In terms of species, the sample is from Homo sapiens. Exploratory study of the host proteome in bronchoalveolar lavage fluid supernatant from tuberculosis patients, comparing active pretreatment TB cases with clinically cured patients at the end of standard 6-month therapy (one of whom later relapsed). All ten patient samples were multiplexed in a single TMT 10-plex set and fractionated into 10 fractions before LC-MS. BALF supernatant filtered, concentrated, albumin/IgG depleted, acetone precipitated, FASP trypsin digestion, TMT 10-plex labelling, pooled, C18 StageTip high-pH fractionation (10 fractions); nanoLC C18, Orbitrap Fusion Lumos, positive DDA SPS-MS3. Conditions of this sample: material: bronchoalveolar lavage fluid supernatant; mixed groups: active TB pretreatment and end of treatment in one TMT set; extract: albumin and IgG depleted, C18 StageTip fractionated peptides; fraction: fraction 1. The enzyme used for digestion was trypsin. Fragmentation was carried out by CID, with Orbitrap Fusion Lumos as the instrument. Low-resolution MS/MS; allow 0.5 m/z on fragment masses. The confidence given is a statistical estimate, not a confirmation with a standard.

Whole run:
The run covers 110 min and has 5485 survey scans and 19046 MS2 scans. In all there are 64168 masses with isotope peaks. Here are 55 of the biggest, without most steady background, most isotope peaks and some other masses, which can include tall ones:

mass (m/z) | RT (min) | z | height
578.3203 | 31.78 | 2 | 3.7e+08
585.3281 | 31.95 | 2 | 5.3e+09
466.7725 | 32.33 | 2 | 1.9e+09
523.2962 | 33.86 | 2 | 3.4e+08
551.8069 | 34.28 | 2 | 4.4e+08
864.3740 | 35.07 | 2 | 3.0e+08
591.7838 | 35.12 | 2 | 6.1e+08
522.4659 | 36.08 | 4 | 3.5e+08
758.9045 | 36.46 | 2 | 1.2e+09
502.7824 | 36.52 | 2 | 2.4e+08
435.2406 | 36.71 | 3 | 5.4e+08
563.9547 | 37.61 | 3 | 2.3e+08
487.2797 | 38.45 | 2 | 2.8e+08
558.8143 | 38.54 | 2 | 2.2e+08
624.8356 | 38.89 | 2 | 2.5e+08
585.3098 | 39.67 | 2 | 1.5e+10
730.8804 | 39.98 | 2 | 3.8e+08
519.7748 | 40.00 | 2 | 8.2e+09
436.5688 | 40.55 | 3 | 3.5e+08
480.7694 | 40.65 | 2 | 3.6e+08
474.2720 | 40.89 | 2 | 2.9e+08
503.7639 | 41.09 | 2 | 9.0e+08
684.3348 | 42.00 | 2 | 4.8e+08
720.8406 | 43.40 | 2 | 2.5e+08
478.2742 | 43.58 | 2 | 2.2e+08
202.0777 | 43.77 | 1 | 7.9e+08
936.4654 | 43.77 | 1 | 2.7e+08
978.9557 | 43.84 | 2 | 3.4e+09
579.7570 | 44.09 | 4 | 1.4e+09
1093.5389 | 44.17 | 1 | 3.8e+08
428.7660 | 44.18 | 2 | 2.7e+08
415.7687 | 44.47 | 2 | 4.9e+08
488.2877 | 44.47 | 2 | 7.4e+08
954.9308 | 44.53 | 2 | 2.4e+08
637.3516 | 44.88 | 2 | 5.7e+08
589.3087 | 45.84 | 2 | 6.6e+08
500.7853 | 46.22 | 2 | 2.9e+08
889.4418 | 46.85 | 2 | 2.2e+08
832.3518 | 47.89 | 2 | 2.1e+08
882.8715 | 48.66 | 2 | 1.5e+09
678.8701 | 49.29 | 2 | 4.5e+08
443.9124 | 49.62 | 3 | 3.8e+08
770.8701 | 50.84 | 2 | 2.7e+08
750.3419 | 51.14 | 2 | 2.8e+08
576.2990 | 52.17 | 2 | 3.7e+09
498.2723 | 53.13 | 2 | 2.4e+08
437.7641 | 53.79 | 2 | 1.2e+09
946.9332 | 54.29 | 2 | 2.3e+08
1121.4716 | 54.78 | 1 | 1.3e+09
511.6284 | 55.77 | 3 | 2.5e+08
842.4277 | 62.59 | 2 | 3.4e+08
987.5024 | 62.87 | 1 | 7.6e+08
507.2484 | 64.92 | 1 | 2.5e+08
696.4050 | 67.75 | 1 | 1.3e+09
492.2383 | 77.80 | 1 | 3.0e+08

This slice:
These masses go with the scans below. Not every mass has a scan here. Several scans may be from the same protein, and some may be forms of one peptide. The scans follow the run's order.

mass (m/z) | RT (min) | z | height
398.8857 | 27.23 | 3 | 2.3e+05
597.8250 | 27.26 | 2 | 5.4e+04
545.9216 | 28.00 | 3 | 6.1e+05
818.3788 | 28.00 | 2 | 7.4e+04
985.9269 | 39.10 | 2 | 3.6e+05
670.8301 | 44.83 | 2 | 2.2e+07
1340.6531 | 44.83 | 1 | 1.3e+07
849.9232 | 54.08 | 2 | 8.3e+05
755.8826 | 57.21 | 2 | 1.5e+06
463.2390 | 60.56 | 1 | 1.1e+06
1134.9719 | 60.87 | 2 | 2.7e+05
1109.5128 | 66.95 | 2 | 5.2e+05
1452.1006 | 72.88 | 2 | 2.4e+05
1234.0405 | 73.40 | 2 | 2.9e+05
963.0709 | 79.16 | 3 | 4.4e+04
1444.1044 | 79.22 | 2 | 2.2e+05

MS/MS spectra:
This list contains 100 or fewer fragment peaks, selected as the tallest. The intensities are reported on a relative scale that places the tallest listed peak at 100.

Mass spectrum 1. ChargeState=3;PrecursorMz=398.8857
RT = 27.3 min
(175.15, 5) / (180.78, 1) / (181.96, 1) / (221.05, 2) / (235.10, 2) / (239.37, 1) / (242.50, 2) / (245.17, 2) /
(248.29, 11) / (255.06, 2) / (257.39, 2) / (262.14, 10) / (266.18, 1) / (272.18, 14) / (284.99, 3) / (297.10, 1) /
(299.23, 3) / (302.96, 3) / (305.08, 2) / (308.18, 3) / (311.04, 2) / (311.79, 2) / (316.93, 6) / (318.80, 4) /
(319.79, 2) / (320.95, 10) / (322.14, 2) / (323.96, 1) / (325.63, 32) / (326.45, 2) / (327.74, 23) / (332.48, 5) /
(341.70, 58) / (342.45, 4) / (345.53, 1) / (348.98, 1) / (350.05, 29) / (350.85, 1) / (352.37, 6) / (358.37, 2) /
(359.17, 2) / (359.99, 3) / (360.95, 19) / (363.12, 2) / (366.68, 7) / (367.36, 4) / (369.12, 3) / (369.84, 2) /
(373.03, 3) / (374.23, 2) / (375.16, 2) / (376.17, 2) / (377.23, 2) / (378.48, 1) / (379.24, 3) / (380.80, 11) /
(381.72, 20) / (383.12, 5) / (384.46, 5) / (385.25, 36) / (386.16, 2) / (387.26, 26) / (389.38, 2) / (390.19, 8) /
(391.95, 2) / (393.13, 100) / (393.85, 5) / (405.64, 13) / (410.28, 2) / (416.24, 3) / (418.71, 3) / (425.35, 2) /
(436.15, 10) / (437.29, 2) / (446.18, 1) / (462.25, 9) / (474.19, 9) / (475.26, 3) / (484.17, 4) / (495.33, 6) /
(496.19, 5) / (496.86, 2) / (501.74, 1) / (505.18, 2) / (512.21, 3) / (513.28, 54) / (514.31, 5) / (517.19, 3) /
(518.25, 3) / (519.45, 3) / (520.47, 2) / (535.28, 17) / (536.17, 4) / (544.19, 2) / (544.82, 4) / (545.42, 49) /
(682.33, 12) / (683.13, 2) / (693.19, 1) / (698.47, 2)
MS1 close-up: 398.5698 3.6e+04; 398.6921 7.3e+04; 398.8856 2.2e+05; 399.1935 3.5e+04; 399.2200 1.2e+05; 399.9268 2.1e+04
Matched peaks: [(175.15, "y1"), (272.18, "y2"), (385.25, "y3"), (513.28, "y4"), (325.63, "y5^2"), (416.24, "b2"), (545.42, "b3"), (682.33, "b4"), (341.70, "b4^2"), (405.64, "b5^2"), (462.25, "b6^2"), (393.13, "precursor-H2O^3"), (386.16, "y3 13C"), (514.31, "y4 13C")]
Putative peptide: [TMT6plex]-EGEHQLPR - 0.99

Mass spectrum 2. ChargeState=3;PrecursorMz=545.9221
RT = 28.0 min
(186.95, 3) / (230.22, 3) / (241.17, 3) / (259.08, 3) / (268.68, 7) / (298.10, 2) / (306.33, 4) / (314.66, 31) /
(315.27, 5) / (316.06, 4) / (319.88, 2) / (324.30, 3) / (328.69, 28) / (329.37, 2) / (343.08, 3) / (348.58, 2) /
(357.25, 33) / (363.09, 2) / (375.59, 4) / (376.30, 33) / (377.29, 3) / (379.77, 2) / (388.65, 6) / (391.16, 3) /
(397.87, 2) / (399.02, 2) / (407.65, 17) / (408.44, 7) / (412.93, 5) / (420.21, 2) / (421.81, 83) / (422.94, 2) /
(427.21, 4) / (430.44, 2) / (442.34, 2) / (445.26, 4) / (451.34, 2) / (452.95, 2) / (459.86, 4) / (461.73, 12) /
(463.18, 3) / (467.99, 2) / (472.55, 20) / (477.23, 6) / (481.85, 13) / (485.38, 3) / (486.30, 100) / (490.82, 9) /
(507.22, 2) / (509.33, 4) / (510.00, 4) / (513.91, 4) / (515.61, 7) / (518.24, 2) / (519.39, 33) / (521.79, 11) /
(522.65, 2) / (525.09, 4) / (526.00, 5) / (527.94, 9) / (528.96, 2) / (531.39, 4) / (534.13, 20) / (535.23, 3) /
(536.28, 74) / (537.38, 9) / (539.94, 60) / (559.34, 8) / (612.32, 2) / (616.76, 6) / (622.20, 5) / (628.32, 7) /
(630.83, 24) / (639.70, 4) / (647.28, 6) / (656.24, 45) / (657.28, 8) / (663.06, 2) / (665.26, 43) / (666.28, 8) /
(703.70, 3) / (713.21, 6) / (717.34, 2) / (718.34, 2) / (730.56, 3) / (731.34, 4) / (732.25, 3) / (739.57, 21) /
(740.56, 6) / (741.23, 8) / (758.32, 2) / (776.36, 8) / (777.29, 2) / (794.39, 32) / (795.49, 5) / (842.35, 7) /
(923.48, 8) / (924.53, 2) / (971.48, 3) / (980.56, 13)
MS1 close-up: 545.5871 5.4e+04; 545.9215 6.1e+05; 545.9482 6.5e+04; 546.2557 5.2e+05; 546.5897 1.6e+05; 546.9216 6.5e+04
Matched peaks: [(376.30, "y1"), (536.28, "y2"), (665.26, "y3"), (794.39, "y4"), (923.48, "y5"), (980.56, "y6"), (490.82, "y6^2"), (519.39, "b2"), (656.24, "b3"), (328.69, "b3^2"), (713.21, "b4"), (357.25, "b4^2"), (842.35, "b5"), (421.81, "b5^2"), (971.48, "b6"), (486.30, "b6^2"), (630.83, "b8^2"), (481.85, "y6-H2O^2"), (628.32, "a3"), (539.94, "precursor-H2O^3"), (377.29, "y1 13C"), (537.38, "y2 13C"), (657.28, "b3 13C"), (666.28, "y3 13C"), (795.49, "y4 13C"), (924.53, "y5 13C")]
Putative peptide: [TMT6plex]-C[Carbamidomethyl]Q[Deamidated]HGEEEC[Carbamidomethyl]K[TMT6plex] - 0.99

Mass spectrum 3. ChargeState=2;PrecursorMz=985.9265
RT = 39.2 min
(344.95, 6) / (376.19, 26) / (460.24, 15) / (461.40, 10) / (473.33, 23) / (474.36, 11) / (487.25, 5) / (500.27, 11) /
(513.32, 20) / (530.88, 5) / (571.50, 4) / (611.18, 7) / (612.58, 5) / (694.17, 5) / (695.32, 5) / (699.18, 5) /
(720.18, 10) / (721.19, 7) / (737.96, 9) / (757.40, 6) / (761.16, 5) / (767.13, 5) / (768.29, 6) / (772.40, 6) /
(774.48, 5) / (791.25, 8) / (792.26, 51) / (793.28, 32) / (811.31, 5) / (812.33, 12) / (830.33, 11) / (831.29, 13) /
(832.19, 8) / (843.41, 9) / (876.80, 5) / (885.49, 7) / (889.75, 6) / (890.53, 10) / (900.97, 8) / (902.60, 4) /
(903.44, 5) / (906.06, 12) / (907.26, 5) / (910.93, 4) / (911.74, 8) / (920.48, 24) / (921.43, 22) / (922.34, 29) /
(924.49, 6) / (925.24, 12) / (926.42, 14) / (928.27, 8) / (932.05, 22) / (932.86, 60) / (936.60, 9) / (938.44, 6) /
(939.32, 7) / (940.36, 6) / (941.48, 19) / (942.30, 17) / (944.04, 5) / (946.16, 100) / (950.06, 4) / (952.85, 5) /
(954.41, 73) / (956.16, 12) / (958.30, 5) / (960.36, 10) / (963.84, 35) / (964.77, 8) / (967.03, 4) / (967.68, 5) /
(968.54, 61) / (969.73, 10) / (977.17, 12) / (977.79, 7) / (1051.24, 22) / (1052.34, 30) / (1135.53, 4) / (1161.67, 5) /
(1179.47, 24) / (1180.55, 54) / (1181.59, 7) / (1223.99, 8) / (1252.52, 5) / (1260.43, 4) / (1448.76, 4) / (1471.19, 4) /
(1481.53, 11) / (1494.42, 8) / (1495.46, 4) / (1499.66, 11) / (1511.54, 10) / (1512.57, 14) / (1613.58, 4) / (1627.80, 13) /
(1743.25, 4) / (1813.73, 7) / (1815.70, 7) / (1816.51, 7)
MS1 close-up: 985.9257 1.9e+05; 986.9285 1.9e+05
Matched peaks: [(376.19, "y1"), (473.33, "y2"), (920.48, "y6"), (1179.47, "y9"), (1511.54, "y12"), (460.24, "b2"), (792.26, "b5"), (1051.24, "b8"), (1180.55, "b9"), (774.48, "y5-NH3"), (903.44, "y6-NH3"), (831.29, "b6-H2O"), (977.17, "precursor-H2O^2"), (793.28, "b5 13C"), (832.19, "b6-H2O 13C"), (1181.59, "b9 13C")]
Putative peptide: [TMT6plex]-DDC[Carbamidomethyl]GDGSDEASC[Carbamidomethyl]PK[TMT6plex] - 0.99

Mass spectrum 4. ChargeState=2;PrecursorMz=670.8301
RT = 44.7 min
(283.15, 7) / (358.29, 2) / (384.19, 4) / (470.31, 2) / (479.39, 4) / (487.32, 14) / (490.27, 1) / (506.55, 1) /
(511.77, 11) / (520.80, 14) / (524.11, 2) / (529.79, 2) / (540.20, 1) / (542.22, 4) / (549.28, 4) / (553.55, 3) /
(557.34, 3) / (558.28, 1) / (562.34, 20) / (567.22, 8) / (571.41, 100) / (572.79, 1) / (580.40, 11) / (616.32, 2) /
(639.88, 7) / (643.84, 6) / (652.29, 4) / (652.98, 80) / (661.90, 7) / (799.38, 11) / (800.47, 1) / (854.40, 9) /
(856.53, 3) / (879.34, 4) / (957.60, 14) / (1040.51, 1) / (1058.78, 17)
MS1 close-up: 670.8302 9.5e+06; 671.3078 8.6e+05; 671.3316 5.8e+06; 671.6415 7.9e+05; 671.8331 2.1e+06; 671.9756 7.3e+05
Matched peaks: [(283.15, "y2"), (384.19, "y3"), (542.22, "y5"), (854.40, "y8"), (358.29, "b1"), (487.32, "b2"), (799.38, "b5"), (856.53, "b6"), (957.60, "b7"), (524.11, "y5-H2O"), (652.29, "y6-H2O"), (470.31, "b2-NH3"), (567.22, "b3-NH3"), (1040.51, "b8-H2O"), (661.90, "precursor-H2O^2"), (800.47, "b5 13C")]
Putative peptide: [TMT6plex]-QEPSQGTTTY - 0.99

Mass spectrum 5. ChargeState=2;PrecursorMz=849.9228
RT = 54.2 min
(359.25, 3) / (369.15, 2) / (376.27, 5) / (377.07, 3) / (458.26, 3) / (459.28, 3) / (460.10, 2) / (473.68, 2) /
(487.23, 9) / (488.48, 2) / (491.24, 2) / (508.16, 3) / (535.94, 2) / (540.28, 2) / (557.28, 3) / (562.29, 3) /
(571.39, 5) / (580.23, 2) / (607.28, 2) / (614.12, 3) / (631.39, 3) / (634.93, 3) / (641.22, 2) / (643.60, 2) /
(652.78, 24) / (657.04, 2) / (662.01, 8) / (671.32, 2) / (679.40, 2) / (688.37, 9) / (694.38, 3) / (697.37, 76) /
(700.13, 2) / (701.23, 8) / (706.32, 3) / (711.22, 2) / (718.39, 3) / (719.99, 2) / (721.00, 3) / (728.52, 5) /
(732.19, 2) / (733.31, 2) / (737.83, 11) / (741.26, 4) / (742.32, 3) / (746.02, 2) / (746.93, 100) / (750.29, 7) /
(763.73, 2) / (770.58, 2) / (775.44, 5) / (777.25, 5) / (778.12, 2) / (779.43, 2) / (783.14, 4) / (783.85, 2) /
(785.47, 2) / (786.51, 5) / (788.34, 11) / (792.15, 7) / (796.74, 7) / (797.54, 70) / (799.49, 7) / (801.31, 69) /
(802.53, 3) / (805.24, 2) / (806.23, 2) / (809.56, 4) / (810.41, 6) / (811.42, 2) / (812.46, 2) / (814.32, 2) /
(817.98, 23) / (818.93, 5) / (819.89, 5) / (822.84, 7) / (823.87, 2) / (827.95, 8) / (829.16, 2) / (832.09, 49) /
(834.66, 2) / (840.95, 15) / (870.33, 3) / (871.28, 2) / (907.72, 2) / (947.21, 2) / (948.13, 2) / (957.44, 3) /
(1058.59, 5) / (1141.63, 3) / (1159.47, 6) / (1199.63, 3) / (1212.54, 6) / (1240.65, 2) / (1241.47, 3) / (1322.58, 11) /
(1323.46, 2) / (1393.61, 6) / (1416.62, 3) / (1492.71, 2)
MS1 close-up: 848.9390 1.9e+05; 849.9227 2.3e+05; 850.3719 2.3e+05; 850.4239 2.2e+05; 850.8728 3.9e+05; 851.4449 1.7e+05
Relative to scan 4, the neutral mass is about 358.19 Da heavier. Shared peaks include that scan's b2, b5 and b7. Moved by the same mass: scan 4's y2 to 641.22 (y6 here), y8 to 1212.54 (y12 here).
Matched peaks: [(540.28, "y5"), (641.22, "y6"), (1212.54, "y12"), (487.23, "b2"), (671.32, "b4"), (799.49, "b5"), (957.44, "b7"), (1058.59, "b8"), (1159.47, "b9"), (1322.58, "b10"), (1393.61, "b11"), (1492.71, "b12"), (840.95, "precursor-H2O^2"), (1323.46, "b10 13C")]
Putative peptide: [TMT6plex]-QEPSQGTTTYAVTS - 0.90

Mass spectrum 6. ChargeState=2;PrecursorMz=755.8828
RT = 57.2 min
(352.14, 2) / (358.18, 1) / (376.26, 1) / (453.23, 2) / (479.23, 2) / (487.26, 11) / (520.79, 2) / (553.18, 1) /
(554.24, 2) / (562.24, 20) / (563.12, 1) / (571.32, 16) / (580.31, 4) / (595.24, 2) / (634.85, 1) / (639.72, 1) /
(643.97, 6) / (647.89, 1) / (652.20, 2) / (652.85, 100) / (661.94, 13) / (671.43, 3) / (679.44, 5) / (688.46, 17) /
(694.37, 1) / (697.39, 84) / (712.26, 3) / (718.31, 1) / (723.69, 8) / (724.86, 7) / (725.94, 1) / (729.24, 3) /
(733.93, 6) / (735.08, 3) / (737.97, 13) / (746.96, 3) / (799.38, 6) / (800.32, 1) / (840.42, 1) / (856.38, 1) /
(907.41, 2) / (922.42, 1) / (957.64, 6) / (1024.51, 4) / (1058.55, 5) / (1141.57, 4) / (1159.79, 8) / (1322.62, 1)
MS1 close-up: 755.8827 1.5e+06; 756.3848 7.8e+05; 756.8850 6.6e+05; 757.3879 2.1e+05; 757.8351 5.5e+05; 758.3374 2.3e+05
Against scan 4, this peptide measures about 170.11 Da heavier. Shared peaks include scan 4's b2, b5 and b7. Moved by the same mass: that scan's y5 to 712.26 (y7 here), y8 to 1024.51 (y10 here).
Matched peaks: [(352.14, "y3"), (712.26, "y7"), (1024.51, "y10"), (487.26, "b2"), (671.43, "b4"), (799.38, "b5"), (957.64, "b7"), (1058.55, "b8"), (1159.79, "b9"), (1141.57, "b9-H2O"), (746.96, "precursor-H2O^2"), (800.32, "b5 13C")]
Putative peptide: [TMT6plex]-QEPSQGTTTYAV - 0.99

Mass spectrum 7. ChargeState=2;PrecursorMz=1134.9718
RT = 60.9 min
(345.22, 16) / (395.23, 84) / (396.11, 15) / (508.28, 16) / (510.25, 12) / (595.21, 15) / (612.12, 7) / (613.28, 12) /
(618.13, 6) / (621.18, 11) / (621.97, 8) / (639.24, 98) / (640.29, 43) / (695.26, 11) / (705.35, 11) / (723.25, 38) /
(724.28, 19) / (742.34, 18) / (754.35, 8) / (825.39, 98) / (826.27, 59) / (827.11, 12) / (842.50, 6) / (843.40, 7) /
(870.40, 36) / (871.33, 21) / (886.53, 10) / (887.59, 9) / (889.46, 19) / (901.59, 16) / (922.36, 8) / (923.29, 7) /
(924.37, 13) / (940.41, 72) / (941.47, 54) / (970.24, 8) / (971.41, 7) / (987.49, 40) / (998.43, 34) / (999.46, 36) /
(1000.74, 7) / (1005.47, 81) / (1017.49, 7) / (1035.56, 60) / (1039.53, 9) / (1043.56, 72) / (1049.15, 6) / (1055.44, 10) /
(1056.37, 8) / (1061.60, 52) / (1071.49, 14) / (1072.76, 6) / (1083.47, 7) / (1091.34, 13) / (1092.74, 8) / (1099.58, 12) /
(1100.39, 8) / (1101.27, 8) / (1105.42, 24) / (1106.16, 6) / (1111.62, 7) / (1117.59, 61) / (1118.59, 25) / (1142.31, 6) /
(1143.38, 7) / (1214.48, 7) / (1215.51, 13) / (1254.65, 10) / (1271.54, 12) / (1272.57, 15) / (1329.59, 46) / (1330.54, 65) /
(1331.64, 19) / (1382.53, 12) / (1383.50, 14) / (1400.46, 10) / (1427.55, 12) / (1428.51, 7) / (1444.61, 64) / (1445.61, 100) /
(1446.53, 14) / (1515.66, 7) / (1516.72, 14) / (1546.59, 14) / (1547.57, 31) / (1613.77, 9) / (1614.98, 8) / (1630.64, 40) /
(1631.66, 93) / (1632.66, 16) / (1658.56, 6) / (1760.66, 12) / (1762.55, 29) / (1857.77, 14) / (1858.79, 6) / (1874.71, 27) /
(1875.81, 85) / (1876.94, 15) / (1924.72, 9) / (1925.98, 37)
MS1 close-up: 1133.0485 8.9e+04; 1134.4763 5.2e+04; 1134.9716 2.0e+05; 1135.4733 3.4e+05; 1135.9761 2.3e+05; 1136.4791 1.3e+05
Matched peaks: [(395.23, "y3"), (510.25, "y4"), (639.24, "y5"), (754.35, "y6"), (825.39, "y7"), (940.41, "y8"), (1055.44, "y9"), (1142.31, "y10"), (1271.54, "y11"), (1546.59, "y13"), (1924.72, "y16"), (345.22, "b1"), (508.28, "b2"), (595.21, "b3"), (723.25, "b4"), (870.40, "b5"), (998.43, "b6"), (1214.48, "b8"), (1329.59, "b9"), (1444.61, "b10"), (1515.66, "b11"), (1630.64, "b12"), (1874.71, "b14"), (621.18, "y5-H2O"), (922.36, "y8-H2O"), (1382.53, "y12-NH3"), (705.35, "b4-H2O"), (1427.55, "b10-NH3"), (1857.77, "b14-NH3"), (695.26, "a4"), (842.50, "a5"), (1099.58, "a7"), (396.11, "y3 13C"), (640.29, "y5 13C"), (724.28, "b4 13C"), (826.27, "y7 13C"), (871.33, "b5 13C"), (941.47, "y8 13C"), (1056.37, "y9 13C"), (1428.51, "b10-NH3 13C"), (1858.79, "b14-NH3 13C")]
Putative peptide: [TMT6plex]-DYSQFQESDDADEDYGR - 0.99

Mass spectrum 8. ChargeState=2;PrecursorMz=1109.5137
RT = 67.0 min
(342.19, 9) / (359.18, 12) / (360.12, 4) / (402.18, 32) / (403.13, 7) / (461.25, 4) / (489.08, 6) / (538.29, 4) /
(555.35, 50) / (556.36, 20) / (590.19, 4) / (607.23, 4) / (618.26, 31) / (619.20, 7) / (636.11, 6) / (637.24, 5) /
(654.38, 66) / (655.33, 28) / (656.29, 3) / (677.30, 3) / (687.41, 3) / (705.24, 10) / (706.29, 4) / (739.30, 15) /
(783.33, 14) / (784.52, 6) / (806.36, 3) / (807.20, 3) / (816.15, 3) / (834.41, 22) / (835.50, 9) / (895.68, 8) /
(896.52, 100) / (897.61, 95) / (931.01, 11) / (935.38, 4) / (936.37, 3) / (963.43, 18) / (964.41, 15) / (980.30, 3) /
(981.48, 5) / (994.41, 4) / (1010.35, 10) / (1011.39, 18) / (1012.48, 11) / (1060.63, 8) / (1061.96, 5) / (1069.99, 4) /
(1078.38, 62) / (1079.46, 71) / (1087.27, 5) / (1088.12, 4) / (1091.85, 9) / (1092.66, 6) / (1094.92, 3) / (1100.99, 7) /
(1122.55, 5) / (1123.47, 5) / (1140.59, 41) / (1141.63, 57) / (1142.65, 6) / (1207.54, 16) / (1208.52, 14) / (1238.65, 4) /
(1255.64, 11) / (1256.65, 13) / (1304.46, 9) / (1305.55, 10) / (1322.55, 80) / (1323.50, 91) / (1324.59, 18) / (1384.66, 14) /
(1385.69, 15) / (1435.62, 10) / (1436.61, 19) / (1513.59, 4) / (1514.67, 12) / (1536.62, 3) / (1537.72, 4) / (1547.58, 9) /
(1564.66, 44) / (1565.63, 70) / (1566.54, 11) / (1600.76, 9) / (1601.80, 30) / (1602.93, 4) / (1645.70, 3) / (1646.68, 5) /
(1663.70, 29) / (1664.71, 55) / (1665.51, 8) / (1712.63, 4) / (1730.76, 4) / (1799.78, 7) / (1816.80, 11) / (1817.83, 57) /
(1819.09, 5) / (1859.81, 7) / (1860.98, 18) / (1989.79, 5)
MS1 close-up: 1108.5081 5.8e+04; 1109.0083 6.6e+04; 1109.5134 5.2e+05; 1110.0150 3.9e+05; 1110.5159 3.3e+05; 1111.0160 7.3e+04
Matched peaks: [(359.18, "y3"), (555.35, "y5"), (654.38, "y6"), (783.33, "y7"), (896.52, "y8"), (1140.59, "y10"), (1255.64, "y11"), (1384.66, "y12"), (1513.59, "y13"), (1600.76, "y14"), (1816.80, "y16"), (402.18, "b2"), (618.26, "b4"), (705.24, "b5"), (834.41, "b6"), (963.43, "b7"), (1078.38, "b8"), (1207.54, "b9"), (1322.55, "b10"), (1435.62, "b11"), (1564.66, "b12"), (1663.70, "b13"), (1859.81, "b15"), (342.19, "y3-NH3"), (538.29, "y5-NH3"), (1122.55, "y10-H2O"), (1238.65, "y11-NH3"), (1799.78, "y16-NH3"), (687.41, "b5-H2O"), (1304.46, "b10-H2O"), (1645.70, "b13-H2O"), (1646.68, "b13-NH3"), (461.25, "a3"), (677.30, "a5"), (806.36, "a6"), (935.38, "a7"), (1536.62, "a12"), (360.12, "y3 13C"), (403.13, "b2 13C"), (556.36, "y5 13C"), (619.20, "b4 13C"), (655.33, "y6 13C"), (706.29, "b5 13C"), (784.52, "y7 13C"), (835.50, "b6 13C"), (1208.52, "b9 13C")]
Putative peptide: [TMT6plex]-GDSESEEDEDLEVPVPSR - 0.99

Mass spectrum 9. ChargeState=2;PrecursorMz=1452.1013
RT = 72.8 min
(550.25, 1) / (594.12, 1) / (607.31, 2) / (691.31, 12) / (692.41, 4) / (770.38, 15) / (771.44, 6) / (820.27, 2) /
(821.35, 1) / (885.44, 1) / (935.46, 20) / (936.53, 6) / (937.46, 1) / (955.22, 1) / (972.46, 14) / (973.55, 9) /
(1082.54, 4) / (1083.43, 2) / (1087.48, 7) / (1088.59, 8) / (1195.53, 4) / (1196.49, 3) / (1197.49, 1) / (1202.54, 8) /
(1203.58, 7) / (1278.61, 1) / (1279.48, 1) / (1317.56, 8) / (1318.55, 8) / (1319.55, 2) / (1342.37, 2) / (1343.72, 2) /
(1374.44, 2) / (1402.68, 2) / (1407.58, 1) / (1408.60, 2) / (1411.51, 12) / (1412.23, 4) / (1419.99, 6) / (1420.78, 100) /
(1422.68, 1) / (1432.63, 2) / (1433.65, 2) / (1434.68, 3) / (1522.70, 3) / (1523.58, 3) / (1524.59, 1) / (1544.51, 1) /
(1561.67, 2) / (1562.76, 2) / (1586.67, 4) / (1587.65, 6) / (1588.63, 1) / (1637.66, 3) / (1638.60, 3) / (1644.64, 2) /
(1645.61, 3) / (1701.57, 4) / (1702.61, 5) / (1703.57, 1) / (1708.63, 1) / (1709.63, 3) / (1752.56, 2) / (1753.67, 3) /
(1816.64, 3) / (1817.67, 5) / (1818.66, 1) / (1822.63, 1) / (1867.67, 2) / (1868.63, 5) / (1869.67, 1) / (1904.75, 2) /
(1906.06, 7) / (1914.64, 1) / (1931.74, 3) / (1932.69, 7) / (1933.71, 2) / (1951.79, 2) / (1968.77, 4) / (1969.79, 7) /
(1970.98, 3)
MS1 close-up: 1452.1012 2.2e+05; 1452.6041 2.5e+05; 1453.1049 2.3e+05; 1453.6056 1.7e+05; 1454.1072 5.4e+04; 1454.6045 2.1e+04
Matched peaks: [(607.31, "y4"), (770.38, "y5"), (885.44, "y6"), (972.46, "y7"), (1087.48, "y8"), (1202.54, "y9"), (1317.56, "y10"), (1432.63, "y11"), (1968.77, "y15"), (691.31, "b5"), (820.27, "b6"), (935.46, "b7"), (1082.54, "b8"), (1195.53, "b9"), (1586.67, "b12"), (1701.57, "b13"), (1816.64, "b14"), (1931.74, "b15"), (692.41, "b5 13C"), (771.44, "y5 13C"), (821.35, "b6 13C"), (936.53, "b7 13C"), (973.55, "y7 13C"), (1083.43, "b8 13C"), (1196.49, "b9 13C"), (1203.58, "y9 13C"), (1318.55, "y10 13C"), (1433.65, "y11 13C")]
Putative peptide: [TMT6plex]-DSGSDEDFLM[Oxidation]EDDDDSDYGSSK[TMT6plex] - 0.99

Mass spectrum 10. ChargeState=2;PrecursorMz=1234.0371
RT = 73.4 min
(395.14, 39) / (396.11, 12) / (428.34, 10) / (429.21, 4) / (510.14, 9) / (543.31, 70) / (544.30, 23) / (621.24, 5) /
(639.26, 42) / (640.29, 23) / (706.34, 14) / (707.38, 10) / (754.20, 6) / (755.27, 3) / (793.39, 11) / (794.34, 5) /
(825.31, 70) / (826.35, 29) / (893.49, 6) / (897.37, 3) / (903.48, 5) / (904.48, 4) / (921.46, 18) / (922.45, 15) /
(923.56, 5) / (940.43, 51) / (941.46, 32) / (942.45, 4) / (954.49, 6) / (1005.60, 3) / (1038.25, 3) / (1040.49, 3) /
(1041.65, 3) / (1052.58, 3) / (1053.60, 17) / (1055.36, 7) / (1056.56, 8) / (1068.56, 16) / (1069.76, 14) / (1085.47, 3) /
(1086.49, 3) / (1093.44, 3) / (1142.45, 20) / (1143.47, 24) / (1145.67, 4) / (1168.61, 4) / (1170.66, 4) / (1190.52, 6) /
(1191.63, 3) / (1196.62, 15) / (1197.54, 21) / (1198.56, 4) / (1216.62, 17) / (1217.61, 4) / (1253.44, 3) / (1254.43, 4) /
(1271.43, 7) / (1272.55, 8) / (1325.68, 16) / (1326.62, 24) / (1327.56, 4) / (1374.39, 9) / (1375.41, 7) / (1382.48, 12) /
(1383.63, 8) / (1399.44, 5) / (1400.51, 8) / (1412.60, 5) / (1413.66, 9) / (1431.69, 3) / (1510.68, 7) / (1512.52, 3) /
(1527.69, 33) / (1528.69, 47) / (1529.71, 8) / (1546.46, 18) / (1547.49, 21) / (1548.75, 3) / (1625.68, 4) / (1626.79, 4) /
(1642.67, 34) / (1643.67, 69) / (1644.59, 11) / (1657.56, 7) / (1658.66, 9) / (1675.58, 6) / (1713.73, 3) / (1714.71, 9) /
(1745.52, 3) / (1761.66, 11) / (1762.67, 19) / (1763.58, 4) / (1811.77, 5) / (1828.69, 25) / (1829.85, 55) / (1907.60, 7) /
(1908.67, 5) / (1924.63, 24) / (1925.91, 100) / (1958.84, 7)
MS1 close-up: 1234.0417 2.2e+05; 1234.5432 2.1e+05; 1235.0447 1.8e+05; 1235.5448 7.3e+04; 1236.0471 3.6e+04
Against scan 7, the neutral mass is about 198.13 Da heavier. Recurring here: that scan's y6, y7, y8, y9, y10, y11, y13 and y16. Shifted by that mass: scan 7's b1 to 543.31 (b3 here), b2 to 706.34 (b4 here), b3 to 793.39 (b5 here), b4 to 921.46 (b6 here), b5 to 1068.56 (b7 here).
Matched peaks: [(395.14, "y3"), (510.14, "y4"), (639.26, "y5"), (754.20, "y6"), (825.31, "y7"), (940.43, "y8"), (1055.36, "y9"), (1142.45, "y10"), (1271.43, "y11"), (1399.44, "y12"), (1546.46, "y13"), (1761.66, "y15"), (1924.63, "y16"), (428.34, "b2"), (543.31, "b3"), (706.34, "b4"), (793.39, "b5"), (921.46, "b6"), (1068.56, "b7"), (1196.62, "b8"), (1325.68, "b9"), (1412.60, "b10"), (1527.69, "b11"), (1642.67, "b12"), (1713.73, "b13"), (1828.69, "b14"), (621.24, "y5-H2O"), (1038.25, "y9-NH3"), (1253.44, "y11-H2O"), (1254.43, "y11-NH3"), (1382.48, "y12-NH3"), (1657.56, "y14-NH3"), (1907.60, "y16-NH3"), (903.48, "b6-H2O"), (1510.68, "b11-NH3"), (1625.68, "b12-NH3"), (1811.77, "b14-NH3"), (893.49, "a6"), (1040.49, "a7"), (1168.61, "a8"), (396.11, "y3 13C"), (429.21, "b2 13C"), (544.30, "b3 13C"), (755.27, "y6 13C"), (794.34, "b5 13C"), (826.35, "y7 13C"), (941.46, "y8 13C"), (1383.63, "y12-NH3 13C"), (1547.49, "y13 13C"), (1626.79, "b12-NH3 13C"), (1908.67, "y16-NH3 13C")]
Putative peptide: [TMT6plex]-VVDYSQFQESDDADEDYGR - 0.99

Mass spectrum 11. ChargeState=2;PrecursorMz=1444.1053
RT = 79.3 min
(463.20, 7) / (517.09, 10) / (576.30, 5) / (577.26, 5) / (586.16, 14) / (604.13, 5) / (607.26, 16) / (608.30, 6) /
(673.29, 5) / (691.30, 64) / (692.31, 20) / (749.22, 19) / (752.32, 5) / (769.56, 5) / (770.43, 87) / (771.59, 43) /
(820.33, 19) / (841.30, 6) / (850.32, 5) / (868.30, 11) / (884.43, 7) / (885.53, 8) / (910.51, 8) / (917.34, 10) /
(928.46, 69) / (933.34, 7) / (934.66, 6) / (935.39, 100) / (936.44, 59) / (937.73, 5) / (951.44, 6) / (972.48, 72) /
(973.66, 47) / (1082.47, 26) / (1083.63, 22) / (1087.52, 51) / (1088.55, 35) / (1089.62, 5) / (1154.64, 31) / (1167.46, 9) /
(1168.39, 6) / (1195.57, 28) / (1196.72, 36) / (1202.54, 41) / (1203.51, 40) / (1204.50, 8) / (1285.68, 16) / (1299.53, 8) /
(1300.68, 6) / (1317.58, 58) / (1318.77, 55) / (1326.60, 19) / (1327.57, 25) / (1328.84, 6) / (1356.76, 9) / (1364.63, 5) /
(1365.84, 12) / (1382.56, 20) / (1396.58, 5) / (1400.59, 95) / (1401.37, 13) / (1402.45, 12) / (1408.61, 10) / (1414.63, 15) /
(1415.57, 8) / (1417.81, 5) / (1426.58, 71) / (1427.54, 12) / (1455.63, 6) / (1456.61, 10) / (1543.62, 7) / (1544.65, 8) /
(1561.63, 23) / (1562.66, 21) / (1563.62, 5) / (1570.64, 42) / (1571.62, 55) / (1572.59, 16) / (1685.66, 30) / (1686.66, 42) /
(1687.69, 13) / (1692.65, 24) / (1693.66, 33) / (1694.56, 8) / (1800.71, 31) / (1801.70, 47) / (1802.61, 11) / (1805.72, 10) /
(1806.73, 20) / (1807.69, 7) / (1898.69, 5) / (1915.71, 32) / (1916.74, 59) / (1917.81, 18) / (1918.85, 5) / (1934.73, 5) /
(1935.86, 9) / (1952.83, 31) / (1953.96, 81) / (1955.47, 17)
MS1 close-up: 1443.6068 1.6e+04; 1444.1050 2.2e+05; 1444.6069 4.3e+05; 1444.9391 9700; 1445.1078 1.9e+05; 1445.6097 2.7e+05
Relative to scan 9, the neutral mass is about 15.99 Da lighter. Shared peaks include scan 9's b9, y4, y5, y6, y7, y8, y9 and y10. Shifted by that mass: that scan's b12 to 1570.64, b13 to 1685.66, b14 to 1800.71, b15 to 1915.71, y15 to 1952.83.
Matched peaks: [(463.20, "y2"), (607.26, "y4"), (770.43, "y5"), (885.53, "y6"), (972.48, "y7"), (1087.52, "y8"), (1202.54, "y9"), (1317.58, "y10"), (1561.63, "y12"), (1692.65, "y13"), (1805.72, "y14"), (1952.83, "y15"), (576.30, "b4"), (691.30, "b5"), (820.33, "b6"), (935.39, "b7"), (1082.47, "b8"), (1195.57, "b9"), (1326.60, "b10"), (1455.63, "b11"), (1570.64, "b12"), (1685.66, "b13"), (1800.71, "b14"), (1915.71, "b15"), (752.32, "y5-H2O"), (1299.53, "y10-H2O"), (1414.63, "y11-H2O"), (1543.62, "y12-H2O"), (1544.65, "y12-NH3"), (1934.73, "y15-H2O"), (1935.86, "y15-NH3"), (673.29, "b5-H2O"), (917.34, "b7-H2O"), (1898.69, "b15-NH3"), (1167.46, "a9"), (608.30, "y4 13C"), (692.31, "b5 13C"), (771.59, "y5 13C"), (936.44, "b7 13C"), (973.66, "y7 13C"), (1083.63, "b8 13C"), (1088.55, "y8 13C"), (1300.68, "y10-H2O 13C"), (1318.77, "y10 13C"), (1562.66, "y12 13C")]
Putative peptide: [TMT6plex]-DSGSDEDFLMEDDDDSDYGSSK[TMT6plex] - 0.99

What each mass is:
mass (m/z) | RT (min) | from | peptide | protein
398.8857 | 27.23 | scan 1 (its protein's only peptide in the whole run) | [TMT6plex]-EGEHQLPR | LILRA6 (or a close relative) (rests on one peptide)
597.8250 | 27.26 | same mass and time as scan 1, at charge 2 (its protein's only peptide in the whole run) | [TMT6plex]-EGEHQLPR | LILRA6 (or a close relative) (rests on one peptide)
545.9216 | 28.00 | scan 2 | [TMT6plex]-C[Carbamidomethyl]Q[Deamidated]HGEEEC[Carbamidomethyl]K[TMT6plex] | IFI30
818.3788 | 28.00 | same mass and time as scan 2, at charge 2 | [TMT6plex]-C[Carbamidomethyl]Q[Deamidated]HGEEEC[Carbamidomethyl]K[TMT6plex] | IFI30
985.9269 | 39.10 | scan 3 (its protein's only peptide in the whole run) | [TMT6plex]-DDC[Carbamidomethyl]GDGSDEASC[Carbamidomethyl]PK[TMT6plex] | ST14 (rests on one peptide)
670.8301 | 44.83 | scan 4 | [TMT6plex]-QEPSQGTTTY | Immunoglobulin alpha-2 heavy chain (P0DOX2) (or a close relative)
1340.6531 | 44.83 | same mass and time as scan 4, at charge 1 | [TMT6plex]-QEPSQGTTTY | Immunoglobulin alpha-2 heavy chain (P0DOX2) (or a close relative)
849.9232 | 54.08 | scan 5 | [TMT6plex]-QEPSQGTTTYAVTS | Immunoglobulin alpha-2 heavy chain (P0DOX2) (or a close relative)
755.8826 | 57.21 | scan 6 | [TMT6plex]-QEPSQGTTTYAV | Immunoglobulin alpha-2 heavy chain (P0DOX2) (or a close relative)
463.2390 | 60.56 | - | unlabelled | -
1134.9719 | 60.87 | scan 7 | [TMT6plex]-DYSQFQESDDADEDYGR | NUCKS1
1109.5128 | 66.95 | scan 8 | [TMT6plex]-GDSESEEDEDLEVPVPSR | PRKAR2A
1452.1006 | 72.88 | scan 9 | [TMT6plex]-DSGSDEDFLM[Oxidation]EDDDDSDYGSSK[TMT6plex] | NUCKS1
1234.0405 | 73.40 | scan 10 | [TMT6plex]-VVDYSQFQESDDADEDYGR | NUCKS1
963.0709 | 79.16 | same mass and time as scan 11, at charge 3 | [TMT6plex]-DSGSDEDFLMEDDDDSDYGSSK[TMT6plex] | NUCKS1
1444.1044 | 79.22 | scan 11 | [TMT6plex]-DSGSDEDFLMEDDDDSDYGSSK[TMT6plex] | NUCKS1

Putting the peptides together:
- Scans 4, 5 and 6: 3 peptides of Immunoglobulin alpha-2 heavy chain (P0DOX2). These scans cover residues 385-398 of its 455 residues. Each could also come from a close relative.
- Scans 7, 9, 10 and 11: 3 peptides of Nuclear ubiquitous casein and cyclin-dependent kinase substrate 1 (NUCKS1, Q9H1E3). These scans cover residues 10-28 and 129-150 of its 243 residues.